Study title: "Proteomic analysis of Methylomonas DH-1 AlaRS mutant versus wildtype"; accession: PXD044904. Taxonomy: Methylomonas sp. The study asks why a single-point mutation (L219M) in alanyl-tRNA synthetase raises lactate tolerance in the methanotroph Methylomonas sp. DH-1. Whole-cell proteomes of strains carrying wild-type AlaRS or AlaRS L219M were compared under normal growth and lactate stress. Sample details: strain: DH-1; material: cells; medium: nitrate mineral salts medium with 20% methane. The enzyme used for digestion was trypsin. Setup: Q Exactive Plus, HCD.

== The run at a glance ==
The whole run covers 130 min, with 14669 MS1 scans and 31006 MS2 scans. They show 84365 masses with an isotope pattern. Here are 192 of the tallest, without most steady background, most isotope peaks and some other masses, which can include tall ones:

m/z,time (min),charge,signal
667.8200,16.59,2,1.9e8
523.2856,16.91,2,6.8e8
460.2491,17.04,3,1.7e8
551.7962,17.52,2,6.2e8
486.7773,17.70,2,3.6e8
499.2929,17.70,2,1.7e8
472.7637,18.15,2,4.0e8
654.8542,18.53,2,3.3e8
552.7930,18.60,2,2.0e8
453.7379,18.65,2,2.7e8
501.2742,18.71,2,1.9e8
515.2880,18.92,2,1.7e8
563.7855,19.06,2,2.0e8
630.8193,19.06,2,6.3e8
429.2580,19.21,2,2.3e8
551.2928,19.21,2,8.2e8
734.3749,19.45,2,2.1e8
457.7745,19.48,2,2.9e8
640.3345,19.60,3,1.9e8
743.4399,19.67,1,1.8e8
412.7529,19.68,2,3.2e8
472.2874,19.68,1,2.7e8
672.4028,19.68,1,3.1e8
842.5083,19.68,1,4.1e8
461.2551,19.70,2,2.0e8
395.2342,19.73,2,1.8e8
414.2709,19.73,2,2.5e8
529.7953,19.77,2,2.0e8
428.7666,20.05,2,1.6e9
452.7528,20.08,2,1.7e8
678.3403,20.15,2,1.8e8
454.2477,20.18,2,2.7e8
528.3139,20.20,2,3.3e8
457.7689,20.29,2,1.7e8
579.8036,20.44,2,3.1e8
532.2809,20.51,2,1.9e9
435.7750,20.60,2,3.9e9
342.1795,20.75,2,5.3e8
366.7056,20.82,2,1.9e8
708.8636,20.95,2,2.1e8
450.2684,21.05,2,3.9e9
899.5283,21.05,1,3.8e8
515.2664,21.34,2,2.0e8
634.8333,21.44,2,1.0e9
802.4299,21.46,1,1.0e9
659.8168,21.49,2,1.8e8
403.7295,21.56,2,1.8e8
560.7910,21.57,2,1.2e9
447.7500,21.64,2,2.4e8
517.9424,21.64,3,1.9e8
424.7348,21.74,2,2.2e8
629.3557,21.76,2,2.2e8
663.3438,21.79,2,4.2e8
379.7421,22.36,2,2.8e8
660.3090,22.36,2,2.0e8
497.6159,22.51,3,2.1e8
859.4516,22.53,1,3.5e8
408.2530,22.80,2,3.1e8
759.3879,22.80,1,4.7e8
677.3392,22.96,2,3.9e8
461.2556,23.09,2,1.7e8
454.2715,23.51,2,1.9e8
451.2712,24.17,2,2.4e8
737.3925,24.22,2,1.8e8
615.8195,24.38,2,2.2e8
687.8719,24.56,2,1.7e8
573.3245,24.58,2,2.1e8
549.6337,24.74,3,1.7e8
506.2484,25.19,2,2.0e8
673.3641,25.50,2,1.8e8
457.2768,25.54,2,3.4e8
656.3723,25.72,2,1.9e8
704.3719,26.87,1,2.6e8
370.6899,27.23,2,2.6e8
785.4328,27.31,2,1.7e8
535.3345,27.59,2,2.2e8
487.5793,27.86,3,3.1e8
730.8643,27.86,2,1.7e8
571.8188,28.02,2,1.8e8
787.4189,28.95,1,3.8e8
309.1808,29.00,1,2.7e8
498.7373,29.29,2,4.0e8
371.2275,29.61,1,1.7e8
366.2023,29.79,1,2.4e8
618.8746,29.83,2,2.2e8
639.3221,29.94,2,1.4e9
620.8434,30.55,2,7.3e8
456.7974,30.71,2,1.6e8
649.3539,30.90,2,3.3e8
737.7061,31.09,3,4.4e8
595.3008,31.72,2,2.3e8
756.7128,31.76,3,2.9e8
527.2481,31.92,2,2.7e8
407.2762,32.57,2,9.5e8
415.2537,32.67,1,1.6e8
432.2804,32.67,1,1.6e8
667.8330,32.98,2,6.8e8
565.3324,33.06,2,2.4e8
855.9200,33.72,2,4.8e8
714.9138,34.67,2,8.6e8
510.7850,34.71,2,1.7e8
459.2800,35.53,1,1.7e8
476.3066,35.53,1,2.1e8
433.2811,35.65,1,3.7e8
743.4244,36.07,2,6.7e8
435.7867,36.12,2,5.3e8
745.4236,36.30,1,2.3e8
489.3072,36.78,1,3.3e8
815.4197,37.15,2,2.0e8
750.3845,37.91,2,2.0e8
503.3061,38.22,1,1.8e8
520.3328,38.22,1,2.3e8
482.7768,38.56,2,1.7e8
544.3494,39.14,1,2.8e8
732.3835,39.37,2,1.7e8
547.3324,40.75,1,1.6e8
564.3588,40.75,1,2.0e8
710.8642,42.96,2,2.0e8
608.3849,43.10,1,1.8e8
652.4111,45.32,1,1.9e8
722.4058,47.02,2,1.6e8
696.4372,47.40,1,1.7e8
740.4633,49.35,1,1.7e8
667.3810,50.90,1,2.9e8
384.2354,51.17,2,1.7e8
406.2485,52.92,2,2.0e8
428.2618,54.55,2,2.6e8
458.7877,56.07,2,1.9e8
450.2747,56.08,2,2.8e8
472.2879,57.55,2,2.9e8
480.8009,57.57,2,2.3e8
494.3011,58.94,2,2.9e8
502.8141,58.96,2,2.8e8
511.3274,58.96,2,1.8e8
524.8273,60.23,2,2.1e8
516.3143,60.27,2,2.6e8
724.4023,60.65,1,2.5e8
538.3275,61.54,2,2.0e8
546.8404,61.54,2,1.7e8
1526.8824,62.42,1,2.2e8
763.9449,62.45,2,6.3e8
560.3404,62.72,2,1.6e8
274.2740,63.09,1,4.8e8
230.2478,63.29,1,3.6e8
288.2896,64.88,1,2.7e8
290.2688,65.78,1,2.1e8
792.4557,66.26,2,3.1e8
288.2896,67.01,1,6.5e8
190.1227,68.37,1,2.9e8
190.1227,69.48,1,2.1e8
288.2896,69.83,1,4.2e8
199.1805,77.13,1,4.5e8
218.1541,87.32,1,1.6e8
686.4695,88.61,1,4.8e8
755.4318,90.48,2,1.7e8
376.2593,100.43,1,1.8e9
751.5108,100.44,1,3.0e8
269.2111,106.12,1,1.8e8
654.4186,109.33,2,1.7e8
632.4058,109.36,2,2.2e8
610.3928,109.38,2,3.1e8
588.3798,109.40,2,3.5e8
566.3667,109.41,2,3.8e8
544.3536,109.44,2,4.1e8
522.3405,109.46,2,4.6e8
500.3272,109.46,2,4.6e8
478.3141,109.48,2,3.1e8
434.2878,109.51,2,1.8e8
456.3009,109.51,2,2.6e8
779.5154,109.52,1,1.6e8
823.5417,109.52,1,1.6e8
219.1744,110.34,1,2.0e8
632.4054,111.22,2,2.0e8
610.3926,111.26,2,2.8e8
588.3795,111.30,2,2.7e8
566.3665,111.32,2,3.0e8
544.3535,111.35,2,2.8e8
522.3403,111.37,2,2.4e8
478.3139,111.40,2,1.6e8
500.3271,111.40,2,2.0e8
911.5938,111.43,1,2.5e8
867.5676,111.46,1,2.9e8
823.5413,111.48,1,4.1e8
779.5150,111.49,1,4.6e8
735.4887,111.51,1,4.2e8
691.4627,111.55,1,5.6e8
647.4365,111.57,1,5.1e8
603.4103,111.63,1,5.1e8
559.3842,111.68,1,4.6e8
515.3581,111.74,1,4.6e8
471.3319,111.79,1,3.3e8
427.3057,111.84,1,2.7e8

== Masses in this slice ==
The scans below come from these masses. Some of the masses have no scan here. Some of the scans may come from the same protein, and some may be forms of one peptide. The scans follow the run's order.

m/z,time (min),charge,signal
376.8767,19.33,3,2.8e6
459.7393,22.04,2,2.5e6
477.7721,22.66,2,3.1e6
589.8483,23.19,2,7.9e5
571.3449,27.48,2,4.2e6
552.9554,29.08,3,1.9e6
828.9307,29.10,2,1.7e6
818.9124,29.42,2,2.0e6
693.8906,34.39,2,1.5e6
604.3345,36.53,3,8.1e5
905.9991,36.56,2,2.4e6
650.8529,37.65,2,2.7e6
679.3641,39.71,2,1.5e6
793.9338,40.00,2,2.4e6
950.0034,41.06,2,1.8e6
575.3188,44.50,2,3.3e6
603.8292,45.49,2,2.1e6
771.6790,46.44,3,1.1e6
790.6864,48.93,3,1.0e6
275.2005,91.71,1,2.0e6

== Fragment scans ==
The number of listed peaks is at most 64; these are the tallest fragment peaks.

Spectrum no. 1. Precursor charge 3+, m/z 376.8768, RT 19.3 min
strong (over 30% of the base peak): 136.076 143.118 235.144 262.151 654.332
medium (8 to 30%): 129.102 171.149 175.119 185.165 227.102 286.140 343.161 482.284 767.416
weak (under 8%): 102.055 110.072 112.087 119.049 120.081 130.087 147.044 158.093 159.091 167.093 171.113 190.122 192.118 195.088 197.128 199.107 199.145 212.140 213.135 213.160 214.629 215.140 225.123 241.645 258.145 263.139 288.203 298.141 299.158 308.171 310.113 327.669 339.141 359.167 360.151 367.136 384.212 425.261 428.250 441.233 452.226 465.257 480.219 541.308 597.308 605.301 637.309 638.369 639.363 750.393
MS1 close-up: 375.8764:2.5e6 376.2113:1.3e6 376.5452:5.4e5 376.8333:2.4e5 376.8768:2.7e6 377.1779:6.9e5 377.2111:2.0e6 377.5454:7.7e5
Matched peaks:
- 175.119: y1
- 288.203: y2
- 425.261: y3
- 213.135: y3^2
- 482.284: y4
- 241.645: y4^2
- 597.308: y5
- 299.158: y5^2
- 654.332: y6
- 327.669: y6^2
- 767.416: y7
- 384.212: y7^2
- 263.139: b2
- 158.093: y1-NH3
- 465.257: y4-NH3
- 637.309: y6-NH3
- 750.393: y7-NH3
- 235.144: a2
- 143.118: int. LG-CO
- 167.093: int. GH-CO
- 171.113: int. LG
- 171.149: int. VV-CO
- 185.165: int. VL-CO
- 195.088: int. GH
- 199.145: int. VV
- 213.160: int. VL
- 286.140: int. LGD
- 308.171: int. GHI
- 310.113: int. DGH
- 343.161: int. LGDG
- 367.136: int. GDGH
- 110.072: H immonium
- 112.087: R-NH3 immonium
- 136.076: Y immonium
Assignment: YVVLGDGHIR
Probability correct: 99%
Source protein: Gamma-glutamyl phosphate reductase (proA, A0AA91DFE9, Methylomonas koyamae)

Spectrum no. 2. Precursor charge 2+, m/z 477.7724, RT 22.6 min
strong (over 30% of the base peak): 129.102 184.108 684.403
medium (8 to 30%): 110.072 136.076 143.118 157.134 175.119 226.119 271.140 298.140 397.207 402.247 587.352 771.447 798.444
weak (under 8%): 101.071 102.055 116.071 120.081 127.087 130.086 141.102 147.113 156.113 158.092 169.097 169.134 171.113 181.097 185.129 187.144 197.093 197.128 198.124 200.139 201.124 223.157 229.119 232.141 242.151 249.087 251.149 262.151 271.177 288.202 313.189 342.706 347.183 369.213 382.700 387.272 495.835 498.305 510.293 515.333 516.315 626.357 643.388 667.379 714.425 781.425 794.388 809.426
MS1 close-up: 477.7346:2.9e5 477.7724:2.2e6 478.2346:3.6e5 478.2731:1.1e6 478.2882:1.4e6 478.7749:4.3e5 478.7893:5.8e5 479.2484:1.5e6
Matched peaks:
- 175.119: y1
- 288.202: y2
- 387.272: y3
- 516.315: y4
- 587.352: y5
- 684.403: y6
- 342.706: y6^2
- 798.444: y7
- 271.140: b2
- 158.092: y1-NH3
- 271.177: y2-NH3
- 498.305: y4-H2O
- 667.379: y6-NH3
- 781.425: y7-NH3
- 129.102: a1
- 141.102: int. PA-CO
- 169.097: int. PA
- 201.124: int. EV-CO
- 229.119: int. EV
- 298.140: int. PAE
- 397.207: int. PAEV
- 510.293: int. PAEVL
- 102.055: E immonium
Assignment: (+57.02)-VNPAEVLR
Probability correct: 90%
Source protein: Cell division protein FtsX (A1356_22345, A0A291IJI6, Methylomonas koyamae)

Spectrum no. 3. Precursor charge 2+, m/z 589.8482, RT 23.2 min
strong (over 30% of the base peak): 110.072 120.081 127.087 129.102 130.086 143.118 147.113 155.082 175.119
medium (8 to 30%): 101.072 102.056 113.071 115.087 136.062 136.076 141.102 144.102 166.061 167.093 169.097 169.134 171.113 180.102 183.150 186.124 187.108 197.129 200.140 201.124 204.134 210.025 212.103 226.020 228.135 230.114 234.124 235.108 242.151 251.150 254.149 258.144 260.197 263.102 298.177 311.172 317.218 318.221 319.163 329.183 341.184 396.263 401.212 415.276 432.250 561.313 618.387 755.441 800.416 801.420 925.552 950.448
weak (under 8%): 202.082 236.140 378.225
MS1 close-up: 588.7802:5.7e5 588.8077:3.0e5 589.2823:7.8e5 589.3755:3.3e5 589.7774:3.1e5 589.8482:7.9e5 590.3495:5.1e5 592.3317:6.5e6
Matched peaks:
- 147.113: y1
- 260.197: y2
- 618.387: y6
- 755.441: y7
- 378.225: y7^2
- 925.552: y9
- 155.082: b2
- 254.149: b3
- 311.172: b4
- 561.313: b6
- 129.102: y1-H2O
- 130.086: y1-NH3
- 236.140: b3-H2O
- 127.087: a2
- 110.072: H immonium
Assignment: GPVGLHGLTSLK
Probability correct: 99%
Source protein: Gamma-glutamyl phosphate reductase (proA, A0AA91DFE9, Methylomonas koyamae)

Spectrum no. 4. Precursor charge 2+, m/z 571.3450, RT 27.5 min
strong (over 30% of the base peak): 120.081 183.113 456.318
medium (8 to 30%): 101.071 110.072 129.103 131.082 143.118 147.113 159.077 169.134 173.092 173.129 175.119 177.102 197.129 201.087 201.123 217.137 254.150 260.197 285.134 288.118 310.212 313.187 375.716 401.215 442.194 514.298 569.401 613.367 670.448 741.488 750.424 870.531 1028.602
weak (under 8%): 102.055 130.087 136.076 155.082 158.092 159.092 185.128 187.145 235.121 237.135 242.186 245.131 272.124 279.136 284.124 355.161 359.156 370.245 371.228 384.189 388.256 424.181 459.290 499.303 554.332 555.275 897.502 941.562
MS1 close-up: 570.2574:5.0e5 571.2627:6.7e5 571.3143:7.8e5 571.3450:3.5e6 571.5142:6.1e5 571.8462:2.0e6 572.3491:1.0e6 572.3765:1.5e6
Matched peaks:
- 147.113: y1
- 260.197: y2
- 456.318: y4
- 569.401: y5
- 670.448: y6
- 741.488: y7
- 870.531: y8
- 941.562: y9
- 1028.602: y10
- 201.123: b2
- 129.103: y1-H2O
- 130.087: y1-NH3
- 242.186: y2-H2O
- 183.113: b2-H2O
- 254.150: b3-H2O
- 555.275: b6-H2O
- 173.129: a2
- 272.124: int. AEA
- 288.118: int. SAE
- 310.212: int. IPV
- 359.156: int. SAEA
- 102.055: E immonium
Assignment: ISAEATIPVIK
Probability correct: 99%
Source protein: Gamma-glutamyl phosphate reductase (proA, A0AA91DFE9, Methylomonas koyamae)

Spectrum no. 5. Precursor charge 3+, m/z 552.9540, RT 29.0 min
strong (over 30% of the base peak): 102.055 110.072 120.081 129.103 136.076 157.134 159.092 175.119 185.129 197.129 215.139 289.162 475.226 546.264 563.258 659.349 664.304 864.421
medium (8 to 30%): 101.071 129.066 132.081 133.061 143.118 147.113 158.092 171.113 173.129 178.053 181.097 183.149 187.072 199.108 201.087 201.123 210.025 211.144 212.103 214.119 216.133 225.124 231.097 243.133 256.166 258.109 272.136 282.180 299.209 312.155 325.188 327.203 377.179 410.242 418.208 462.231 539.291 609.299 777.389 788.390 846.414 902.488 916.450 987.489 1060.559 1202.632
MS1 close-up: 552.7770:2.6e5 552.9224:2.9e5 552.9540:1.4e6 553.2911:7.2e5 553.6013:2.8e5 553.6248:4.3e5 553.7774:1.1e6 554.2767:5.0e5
Matched peaks:
- 175.119: y1
- 289.162: y2
- 418.208: y3
- 475.226: y4
- 546.264: y5
- 659.349: y6
- 788.390: y7
- 916.450: y9
- 987.489: y10
- 185.129: b2
- 256.166: b3
- 327.203: b4
- 158.092: y1-NH3
- 272.136: y2-NH3
- 157.134: a2
- 299.209: a4
- 214.119: int. AAA
- 258.109: int. EAG
- 102.055: E immonium
Assignment: IAAAITEAGAELAGENR
Probability correct: 99%
Source protein: Gamma-glutamyl phosphate reductase (proA, A0AA91DFE9, Methylomonas koyamae)

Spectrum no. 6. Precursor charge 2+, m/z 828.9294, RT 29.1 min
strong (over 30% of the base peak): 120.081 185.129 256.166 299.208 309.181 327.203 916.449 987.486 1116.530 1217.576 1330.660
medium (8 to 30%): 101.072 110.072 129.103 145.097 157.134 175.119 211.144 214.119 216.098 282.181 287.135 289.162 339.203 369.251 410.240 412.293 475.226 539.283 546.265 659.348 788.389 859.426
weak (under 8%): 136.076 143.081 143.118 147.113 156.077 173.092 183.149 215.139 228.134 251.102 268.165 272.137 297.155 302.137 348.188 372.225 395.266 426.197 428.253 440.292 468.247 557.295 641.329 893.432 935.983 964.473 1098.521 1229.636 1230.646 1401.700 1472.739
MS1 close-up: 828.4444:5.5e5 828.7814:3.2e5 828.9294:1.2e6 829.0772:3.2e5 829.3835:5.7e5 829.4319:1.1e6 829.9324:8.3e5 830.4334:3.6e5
Same neutral mass as scan 5, in a different charge state and at about the same time. Shared peaks include that scan's y1, y2, y4, y5, y6, y7, y9 and y10.
Matched peaks:
- 175.119: y1
- 289.162: y2
- 475.226: y4
- 546.265: y5
- 659.348: y6
- 788.389: y7
- 859.426: y8
- 916.449: y9
- 987.486: y10
- 1116.530: y11
- 1217.576: y12
- 1330.660: y13
- 1401.700: y14
- 1472.739: y15
- 185.129: b2
- 256.166: b3
- 327.203: b4
- 272.137: y2-NH3
- 1098.521: y11-H2O
- 157.134: a2
- 299.208: a4
- 143.081: int. AA
- 214.119: int. AAA
- 215.139: int. IT
- 302.137: int. TEA
Assignment: IAAAITEAGAELAGENR
Probability correct: 99%
Source protein: Gamma-glutamyl phosphate reductase (proA, A0AA91DFE9, Methylomonas koyamae)

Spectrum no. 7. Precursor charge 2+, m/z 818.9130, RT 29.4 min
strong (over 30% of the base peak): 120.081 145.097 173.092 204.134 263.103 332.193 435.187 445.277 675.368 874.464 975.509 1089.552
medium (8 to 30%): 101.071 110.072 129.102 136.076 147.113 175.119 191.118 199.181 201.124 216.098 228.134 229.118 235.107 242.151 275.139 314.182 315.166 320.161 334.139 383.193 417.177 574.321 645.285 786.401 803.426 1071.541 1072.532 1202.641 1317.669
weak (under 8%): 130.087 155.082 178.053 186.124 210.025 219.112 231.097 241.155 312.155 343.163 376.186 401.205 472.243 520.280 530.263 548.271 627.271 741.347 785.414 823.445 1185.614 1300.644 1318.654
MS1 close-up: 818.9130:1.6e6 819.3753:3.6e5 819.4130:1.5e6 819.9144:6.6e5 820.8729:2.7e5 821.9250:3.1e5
Matched peaks:
- 147.113: y1
- 204.134: y2
- 332.193: y3
- 445.277: y4
- 574.321: y5
- 675.368: y6
- 803.426: y7
- 874.464: y8
- 975.509: y9
- 1089.552: y10
- 1202.641: y11
- 1317.669: y12
- 173.092: b2
- 320.161: b3
- 435.187: b4
- 548.271: b5
- 129.102: y1-H2O
- 130.087: y1-NH3
- 186.124: y2-H2O
- 314.182: y3-H2O
- 315.166: y3-NH3
- 785.414: y7-H2O
- 786.401: y7-NH3
- 1071.541: y10-H2O
- 1072.532: y10-NH3
- 1185.614: y11-NH3
- 1300.644: y12-NH3
- 155.082: b2-H2O
- 417.177: b4-H2O
- 530.263: b5-H2O
- 645.285: b6-NH3
- 145.097: a2
- 520.280: a5
- 191.118: int. AF-CO
- 201.124: int. DL-CO
- 216.098: int. NT
- 219.112: int. AF
- 228.134: int. LN
- 229.118: int. DL
- 231.097: int. TE
- 235.107: int. FD-CO
- 242.151: int. LQ
- 263.103: int. FD
- 334.139: int. AFD
- 343.163: int. DLN
- 376.186: int. FDL
- 472.243: int. QTEL
- 101.071: Q immonium
- 120.081: F immonium
Assignment: TAFDLNTAQTELQGK
Probability correct: 99%
Source protein: Adenosine 5'-phosphosulfate reductase (cysH, A0A291IM42, Methylomonas koyamae)

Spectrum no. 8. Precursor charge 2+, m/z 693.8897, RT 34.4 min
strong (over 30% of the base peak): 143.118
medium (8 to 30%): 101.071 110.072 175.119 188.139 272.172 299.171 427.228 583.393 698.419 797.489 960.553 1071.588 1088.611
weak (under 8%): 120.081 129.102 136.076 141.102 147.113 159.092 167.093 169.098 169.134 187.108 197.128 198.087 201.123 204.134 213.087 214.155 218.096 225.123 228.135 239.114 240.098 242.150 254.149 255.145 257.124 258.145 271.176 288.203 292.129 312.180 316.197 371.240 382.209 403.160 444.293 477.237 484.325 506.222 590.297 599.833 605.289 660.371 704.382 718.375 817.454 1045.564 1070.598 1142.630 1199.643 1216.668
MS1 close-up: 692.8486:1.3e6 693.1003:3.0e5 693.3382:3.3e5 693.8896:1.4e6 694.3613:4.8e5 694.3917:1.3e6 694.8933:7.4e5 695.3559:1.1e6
Matched peaks:
- 175.119: y1
- 272.172: y2
- 371.240: y3
- 484.325: y4
- 583.393: y5
- 698.419: y6
- 797.489: y7
- 960.553: y8
- 1088.611: y9
- 1216.668: y10
- 299.171: b2
- 427.228: b3
- 590.297: b4
- 255.145: y2-NH3
- 1070.598: y9-H2O
- 1071.588: y9-NH3
- 1199.643: y10-NH3
- 599.833: y10-H2O^2
- 143.118: a1
- 271.176: a2
- 169.134: int. VP-CO
- 197.128: int. VP
- 257.124: int. QQ
- 292.129: int. QY
- 477.237: int. YVDV
- 506.222: int. QYVD
- 101.071: Q immonium
- 136.076: Y immonium
Assignment: (+57.02)-LQQYVDVIVPR
Probability correct: 85%
Source protein: Gamma-glutamyl phosphate reductase (proA, A0AA91DFE9, Methylomonas koyamae)

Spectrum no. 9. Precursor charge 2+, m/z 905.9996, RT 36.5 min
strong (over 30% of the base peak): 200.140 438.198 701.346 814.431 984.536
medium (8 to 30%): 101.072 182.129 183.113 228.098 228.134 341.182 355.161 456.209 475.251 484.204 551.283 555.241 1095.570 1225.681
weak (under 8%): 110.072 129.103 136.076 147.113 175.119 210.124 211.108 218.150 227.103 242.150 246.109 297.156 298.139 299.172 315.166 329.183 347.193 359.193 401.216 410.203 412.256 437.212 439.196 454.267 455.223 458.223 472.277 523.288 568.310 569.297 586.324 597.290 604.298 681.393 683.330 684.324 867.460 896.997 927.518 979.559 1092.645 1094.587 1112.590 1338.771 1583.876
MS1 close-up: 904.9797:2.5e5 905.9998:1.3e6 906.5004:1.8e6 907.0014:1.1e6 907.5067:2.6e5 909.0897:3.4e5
Matched peaks:
- 147.113: y1
- 218.150: y2
- 347.193: y3
- 475.251: y4
- 604.298: y5
- 701.346: y6
- 814.431: y7
- 927.518: y8
- 984.536: y9
- 1112.590: y10
- 1225.681: y11
- 1338.771: y12
- 1583.876: y15
- 228.134: b2
- 315.166: b3
- 586.324: b6
- 129.103: y1-H2O
- 329.183: y3-H2O
- 458.223: y4-NH3
- 683.330: y6-H2O
- 684.324: y6-NH3
- 1094.587: y10-H2O
- 1095.570: y10-NH3
- 210.124: b2-H2O
- 211.108: b2-NH3
- 297.156: b3-H2O
- 298.139: b3-NH3
- 355.161: b4-NH3
- 455.223: b5-H2O
- 456.209: b5-NH3
- 568.310: b6-H2O
- 569.297: b6-NH3
- 681.393: b7-H2O
- 867.460: b9-NH3
- 979.559: b10-H2O
- 1092.645: b11-H2O
- 101.072: a1
- 200.140: a2
- 896.997: precursor-H2O^2
- 227.103: int. PE
- 228.098: int. SGT-H2O
- 242.150: int. LQ
- 246.109: int. SGT
- 299.172: int. LQG
- 359.193: int. SGTL
- 412.256: int. LLQG
- 484.204: int. PEQE
- 555.241: int. PEQEA
Assignment: QVSGTLLQGILPEQEAK
Probability correct: 99%
Source protein: Cell division protein FtsX (A1356_22345, A0A291IJI6, Methylomonas koyamae)

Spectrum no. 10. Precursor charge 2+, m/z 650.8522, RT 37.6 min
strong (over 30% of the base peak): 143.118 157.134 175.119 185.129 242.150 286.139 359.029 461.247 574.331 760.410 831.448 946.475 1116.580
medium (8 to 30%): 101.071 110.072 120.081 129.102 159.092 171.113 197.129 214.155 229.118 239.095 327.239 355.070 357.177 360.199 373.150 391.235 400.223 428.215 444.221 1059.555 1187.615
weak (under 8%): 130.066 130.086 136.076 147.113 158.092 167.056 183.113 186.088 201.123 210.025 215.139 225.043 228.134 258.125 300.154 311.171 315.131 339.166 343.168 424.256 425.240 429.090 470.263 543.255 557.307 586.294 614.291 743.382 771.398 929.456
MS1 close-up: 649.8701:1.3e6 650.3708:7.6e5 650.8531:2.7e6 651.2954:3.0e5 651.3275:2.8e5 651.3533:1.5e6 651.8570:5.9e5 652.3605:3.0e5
Matched peaks:
- 175.119: y1
- 360.199: y3
- 461.247: y4
- 574.331: y5
- 760.410: y6
- 831.448: y7
- 946.475: y8
- 1059.555: y9
- 1116.580: y10
- 1187.615: y11
- 185.129: b2
- 242.150: b3
- 470.263: b5
- 158.092: y1-NH3
- 444.221: y4-NH3
- 557.307: y5-NH3
- 743.382: y6-NH3
- 929.456: y8-NH3
- 157.134: a2
- 214.155: a3
- 143.118: int. GL-CO
- 171.113: int. GL
- 186.088: int. GQ
- 197.129: int. IT-H2O
- 201.123: int. LD-CO
- 215.139: int. IT
- 229.118: int. LD
- 258.125: int. AW
- 286.139: int. GLD
- 300.154: int. LDA
- 357.177: int. AGLD
- 373.150: int. DAW
- 101.071: Q immonium
- 159.092: W immonium
Assignment: LAGLDAWITGQR
Probability correct: 99%
Source protein: Adenosine 5'-phosphosulfate reductase (cysH, A0A291IM42, Methylomonas koyamae)

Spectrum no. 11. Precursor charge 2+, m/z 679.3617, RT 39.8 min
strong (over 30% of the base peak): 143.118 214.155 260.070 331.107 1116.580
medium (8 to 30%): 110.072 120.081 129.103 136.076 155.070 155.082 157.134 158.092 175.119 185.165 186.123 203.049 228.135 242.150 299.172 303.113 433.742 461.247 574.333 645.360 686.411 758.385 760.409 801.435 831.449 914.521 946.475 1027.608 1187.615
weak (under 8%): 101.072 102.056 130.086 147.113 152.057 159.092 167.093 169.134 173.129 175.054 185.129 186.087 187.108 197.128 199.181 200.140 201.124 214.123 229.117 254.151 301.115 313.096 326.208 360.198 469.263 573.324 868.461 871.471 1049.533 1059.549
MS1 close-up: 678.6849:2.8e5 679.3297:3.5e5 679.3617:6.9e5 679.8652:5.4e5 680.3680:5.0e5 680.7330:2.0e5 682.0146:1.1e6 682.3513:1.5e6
Compared with scan 10, this peptide measures about 57.02 Da heavier. Shared peaks include scan 10's y4, y5, y6, y7, y8, y9, y10 and y11. Shifted by that mass: scan 10's b2 to 242.150, b3 to 299.172.
Matched peaks:
- 175.119: y1
- 360.198: y3
- 461.247: y4
- 574.333: y5
- 760.409: y6
- 831.449: y7
- 946.475: y8
- 1059.549: y9
- 1116.580: y10
- 1187.615: y11
- 242.150: b2
- 299.172: b3
- 158.092: y1-NH3
- 143.118: a1
- 214.155: a2
- 186.087: int. GQ
- 201.124: int. LD-CO
- 229.117: int. LD
- 101.072: Q immonium
- 159.092: W immonium
Assignment: (+57.02)-LAGLDAWITGQR
Probability correct: 85%
Source protein: Adenosine 5'-phosphosulfate reductase (cysH, A0A291IM42, Methylomonas koyamae)

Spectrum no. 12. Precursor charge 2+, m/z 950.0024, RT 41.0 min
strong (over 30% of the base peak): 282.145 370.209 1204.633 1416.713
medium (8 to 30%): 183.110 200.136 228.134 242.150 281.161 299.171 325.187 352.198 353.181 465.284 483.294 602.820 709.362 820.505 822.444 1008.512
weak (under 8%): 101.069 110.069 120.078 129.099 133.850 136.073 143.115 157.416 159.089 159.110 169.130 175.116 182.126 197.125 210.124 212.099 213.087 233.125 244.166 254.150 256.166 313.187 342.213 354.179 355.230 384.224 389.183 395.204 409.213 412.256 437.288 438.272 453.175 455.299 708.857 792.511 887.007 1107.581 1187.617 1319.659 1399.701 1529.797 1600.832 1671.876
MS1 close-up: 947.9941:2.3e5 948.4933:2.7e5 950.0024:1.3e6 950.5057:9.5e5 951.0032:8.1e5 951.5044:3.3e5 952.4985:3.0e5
Matched peaks:
- 395.204: y3
- 709.362: y6
- 822.444: y7
- 1008.512: y9
- 1107.581: y10
- 1204.633: y11
- 602.820: y11^2
- 1319.659: y12
- 1416.713: y13
- 708.857: y13^2
- 1529.797: y14
- 1600.832: y15
- 1671.876: y16
- 228.134: b2
- 299.171: b3
- 370.209: b4
- 483.294: b5
- 210.124: b2-H2O
- 281.161: b3-H2O
- 282.145: b3-NH3
- 352.198: b4-H2O
- 353.181: b4-NH3
- 465.284: b5-H2O
- 101.069: a1
- 342.213: a4
- 455.299: a5
- 213.087: int. PD
- 242.150: int. VAA
- 254.150: int. PVG
- 256.166: int. AAL
Assignment: QVAALPDPVGEISNLGYR
Probability correct: 99%
Source protein: Gamma-glutamyl phosphate reductase (proA, A0AA91DFE9, Methylomonas koyamae)

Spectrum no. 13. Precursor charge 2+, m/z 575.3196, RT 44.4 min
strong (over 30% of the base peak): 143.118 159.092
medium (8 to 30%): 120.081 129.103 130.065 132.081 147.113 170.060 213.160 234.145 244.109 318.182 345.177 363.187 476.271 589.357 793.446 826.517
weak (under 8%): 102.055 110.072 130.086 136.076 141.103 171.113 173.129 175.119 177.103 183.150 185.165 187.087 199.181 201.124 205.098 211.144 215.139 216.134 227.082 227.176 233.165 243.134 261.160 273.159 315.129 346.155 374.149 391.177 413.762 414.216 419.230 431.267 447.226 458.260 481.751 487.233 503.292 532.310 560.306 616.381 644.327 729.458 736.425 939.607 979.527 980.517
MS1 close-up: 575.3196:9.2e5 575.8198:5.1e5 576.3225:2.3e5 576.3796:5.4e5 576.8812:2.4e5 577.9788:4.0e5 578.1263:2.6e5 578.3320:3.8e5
Matched peaks:
- 147.113: y1
- 234.145: y2
- 363.187: y3
- 476.271: y4
- 589.357: y5
- 736.425: y6
- 793.446: y7
- 979.527: y8
- 171.113: b2
- 414.216: b4
- 129.103: y1-H2O
- 130.086: y1-NH3
- 216.134: y2-H2O
- 345.177: y3-H2O
- 458.260: y4-H2O
- 481.751: y8-NH3^2
- 143.118: a2
- 177.103: int. GF-CO
- 199.181: int. IL-CO
- 205.098: int. GF
- 215.139: int. LE-CO
- 227.176: int. IL
- 233.165: int. FI-CO
- 243.134: int. LE
- 244.109: int. WG
- 261.160: int. FI
- 318.182: int. GFI
- 391.177: int. WGF
- 431.267: int. GFIL
- 102.055: E immonium
- 120.081: F immonium
- 159.092: W immonium
Assignment: GLWGFILESK
Probability correct: 99%
Source protein: Protein translocase subunit SecE (secE, A0A177NRR0, Methylomonas koyamae)

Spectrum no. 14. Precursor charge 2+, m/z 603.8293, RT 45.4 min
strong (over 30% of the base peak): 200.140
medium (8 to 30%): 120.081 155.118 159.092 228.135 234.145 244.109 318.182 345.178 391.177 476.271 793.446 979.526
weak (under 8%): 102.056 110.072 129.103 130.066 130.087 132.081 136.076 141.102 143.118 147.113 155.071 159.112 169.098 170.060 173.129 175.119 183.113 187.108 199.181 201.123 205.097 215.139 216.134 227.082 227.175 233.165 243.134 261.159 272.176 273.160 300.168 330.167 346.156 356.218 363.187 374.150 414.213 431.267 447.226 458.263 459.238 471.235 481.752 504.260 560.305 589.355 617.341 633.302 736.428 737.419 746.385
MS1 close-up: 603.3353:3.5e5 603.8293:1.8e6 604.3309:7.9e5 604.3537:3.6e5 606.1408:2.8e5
Relative to scan 13, the neutral mass is about 57.02 Da heavier. The peaks in common include scan 13's y1, y2, y3, y4, y5, y6, y7 and y8. Shifted by that mass: that scan's b2 to 228.135, b4 to 471.235.
Matched peaks:
- 147.113: y1
- 234.145: y2
- 363.187: y3
- 476.271: y4
- 589.355: y5
- 736.428: y6
- 793.446: y7
- 979.526: y8
- 228.135: b2
- 414.213: b3
- 471.235: b4
- 129.103: y1-H2O
- 130.087: y1-NH3
- 216.134: y2-H2O
- 345.178: y3-H2O
- 458.263: y4-H2O
- 481.752: y8-NH3^2
- 200.140: a2
- 199.181: int. IL-CO
- 205.097: int. GF
- 215.139: int. LE-CO
- 227.175: int. IL
- 233.165: int. FI-CO
- 243.134: int. LE
- 244.109: int. WG
- 261.159: int. FI
- 318.182: int. GFI
- 330.167: int. LES
- 356.218: int. ILE
- 391.177: int. WGF
- 431.267: int. GFIL
- 504.260: int. LWGF
- 102.056: E immonium
- 120.081: F immonium
- 159.092: W immonium
Assignment: (+57.02)-GLWGFILESK
Probability correct: 70%
Source protein: Protein translocase subunit SecE (secE, A0A177NRR0, Methylomonas koyamae), if the peptide is right

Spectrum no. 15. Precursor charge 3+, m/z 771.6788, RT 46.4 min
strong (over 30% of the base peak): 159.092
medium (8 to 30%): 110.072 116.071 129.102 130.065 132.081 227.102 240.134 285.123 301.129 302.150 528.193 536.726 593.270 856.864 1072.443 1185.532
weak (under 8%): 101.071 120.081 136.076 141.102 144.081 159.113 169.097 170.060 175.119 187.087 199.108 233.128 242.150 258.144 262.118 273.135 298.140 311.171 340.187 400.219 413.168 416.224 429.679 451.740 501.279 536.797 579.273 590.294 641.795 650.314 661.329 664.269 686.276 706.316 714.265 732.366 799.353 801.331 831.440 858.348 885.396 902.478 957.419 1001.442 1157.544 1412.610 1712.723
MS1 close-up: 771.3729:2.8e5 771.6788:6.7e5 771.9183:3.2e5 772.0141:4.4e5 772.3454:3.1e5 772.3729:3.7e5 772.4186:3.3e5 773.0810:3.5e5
Matched peaks:
- 116.071: y1
- 302.150: y2
- 301.129: b2
- 664.269: b5
- 801.331: b6
- 858.348: b7
- 429.679: b7^2
- 957.419: b8
- 1072.443: b9
- 536.726: b9^2
- 1185.532: b10
- 593.270: b10^2
- 641.795: b11^2
- 706.316: b12^2
- 799.353: b14^2
- 1712.723: b15
- 856.864: b15^2
- 273.135: a2
- 1157.544: a10
- 199.108: int. PE-CO
- 227.102: int. PE
- 298.140: int. PEA
- 340.187: int. LPE
- 413.168: int. PEAD
- 528.193: int. PEADD
- 110.072: H immonium
- 136.076: Y immonium
- 159.092: W immonium
Assignment: HYAYEHGVDLPEADDWIWP
Probability correct: 99%
Source protein: Probable phosphoketolase (A1356_13575, A0A291IP25, Methylomonas koyamae)

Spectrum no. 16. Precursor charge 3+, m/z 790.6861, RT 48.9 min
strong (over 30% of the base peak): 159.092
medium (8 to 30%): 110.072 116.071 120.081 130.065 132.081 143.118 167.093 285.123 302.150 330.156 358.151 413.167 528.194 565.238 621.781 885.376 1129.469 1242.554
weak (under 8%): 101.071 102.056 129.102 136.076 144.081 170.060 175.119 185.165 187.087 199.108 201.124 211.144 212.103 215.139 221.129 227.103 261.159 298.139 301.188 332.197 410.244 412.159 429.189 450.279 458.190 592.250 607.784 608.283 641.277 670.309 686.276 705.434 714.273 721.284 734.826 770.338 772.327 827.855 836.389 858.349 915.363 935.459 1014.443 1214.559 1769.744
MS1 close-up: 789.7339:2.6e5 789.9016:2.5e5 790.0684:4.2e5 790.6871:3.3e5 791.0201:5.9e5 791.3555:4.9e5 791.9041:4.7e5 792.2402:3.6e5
Matched peaks:
- 116.071: y1
- 302.150: y2
- 358.151: b2
- 429.189: b3
- 592.250: b4
- 858.349: b6
- 915.363: b7
- 458.190: b7^2
- 1014.443: b8
- 1129.469: b9
- 565.238: b9^2
- 1242.554: b10
- 621.781: b10^2
- 670.309: b11^2
- 734.826: b12^2
- 770.338: b13^2
- 827.855: b14^2
- 1769.744: b15
- 885.376: b15^2
- 167.093: a1
- 330.156: a2
- 1214.559: a10
- 199.108: int. PE-CO
- 211.144: int. LP
- 227.103: int. PE
- 298.139: int. PEA
- 413.167: int. PEAD
- 528.194: int. PEADD
- 714.273: int. PEADDW
- 102.056: E immonium
- 110.072: H immonium
- 136.076: Y immonium
- 159.092: W immonium
Assignment: (+57.02)-HYAYEHGVDLPEADDWIWP
Probability correct: 50%
Could also be: H(+57.02)YAYEHGVDLPEADDWIWP (25%)
Same sequence; the site is what is uncertain.
Source protein: Probable phosphoketolase (A1356_13575, A0A291IP25, Methylomonas koyamae), if the peptide is right

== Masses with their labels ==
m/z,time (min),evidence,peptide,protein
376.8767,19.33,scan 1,YVVLGDGHIR,proA
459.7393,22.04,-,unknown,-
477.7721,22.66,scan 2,(+57.02)-VNPAEVLR,Cell division protein FtsX (A0A291IJI6)
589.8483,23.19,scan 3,GPVGLHGLTSLK,proA
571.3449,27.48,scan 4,ISAEATIPVIK,proA
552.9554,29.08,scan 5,IAAAITEAGAELAGENR,proA
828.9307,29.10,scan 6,IAAAITEAGAELAGENR,proA
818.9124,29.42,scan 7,TAFDLNTAQTELQGK,cysH
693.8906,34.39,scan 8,(+57.02)-LQQYVDVIVPR,proA
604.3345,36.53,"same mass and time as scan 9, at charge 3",QVSGTLLQGILPEQEAK,Cell division protein FtsX (A0A291IJI6)
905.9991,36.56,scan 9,QVSGTLLQGILPEQEAK,Cell division protein FtsX (A0A291IJI6)
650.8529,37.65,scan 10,LAGLDAWITGQR,cysH
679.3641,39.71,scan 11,(+57.02)-LAGLDAWITGQR,cysH
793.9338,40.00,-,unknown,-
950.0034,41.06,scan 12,QVAALPDPVGEISNLGYR,proA
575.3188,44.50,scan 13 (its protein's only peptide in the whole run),GLWGFILESK,secE (rests on one peptide)
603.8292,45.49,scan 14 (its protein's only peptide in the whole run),(+57.02)-GLWGFILESK (uncertain),"secE, if the peptide is right (rests on one peptide)"
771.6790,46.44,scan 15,HYAYEHGVDLPEADDWIWP,Probable phosphoketolase (A0A291IP25)
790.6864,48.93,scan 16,(+57.02)-HYAYEHGVDLPEADDWIWP (only a guess),"Probable phosphoketolase (A0A291IP25), if the peptide is right"
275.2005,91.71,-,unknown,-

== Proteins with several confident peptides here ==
- Scans 1, 3, 4, 5, 6, 8 and 12: 6 peptides of Gamma-glutamyl phosphate reductase (proA, A0AA91DFE9, Methylomonas koyamae). These scans cover residues 36-52, 87-104, 195-205, 214-224 and 396-417 of its 418 residues.
- Scans 2 and 9: 2 peptides of Cell division protein FtsX (A1356_22345, A0A291IJI6, Methylomonas koyamae). These scans cover residues 109-125 and 406-413 of its 415 residues.
- Scans 7, 10 and 11: 2 peptides of Adenosine 5'-phosphosulfate reductase (cysH, A0A291IM42, Methylomonas koyamae). These scans cover residues 2-16 and 127-138 of its 240 residues.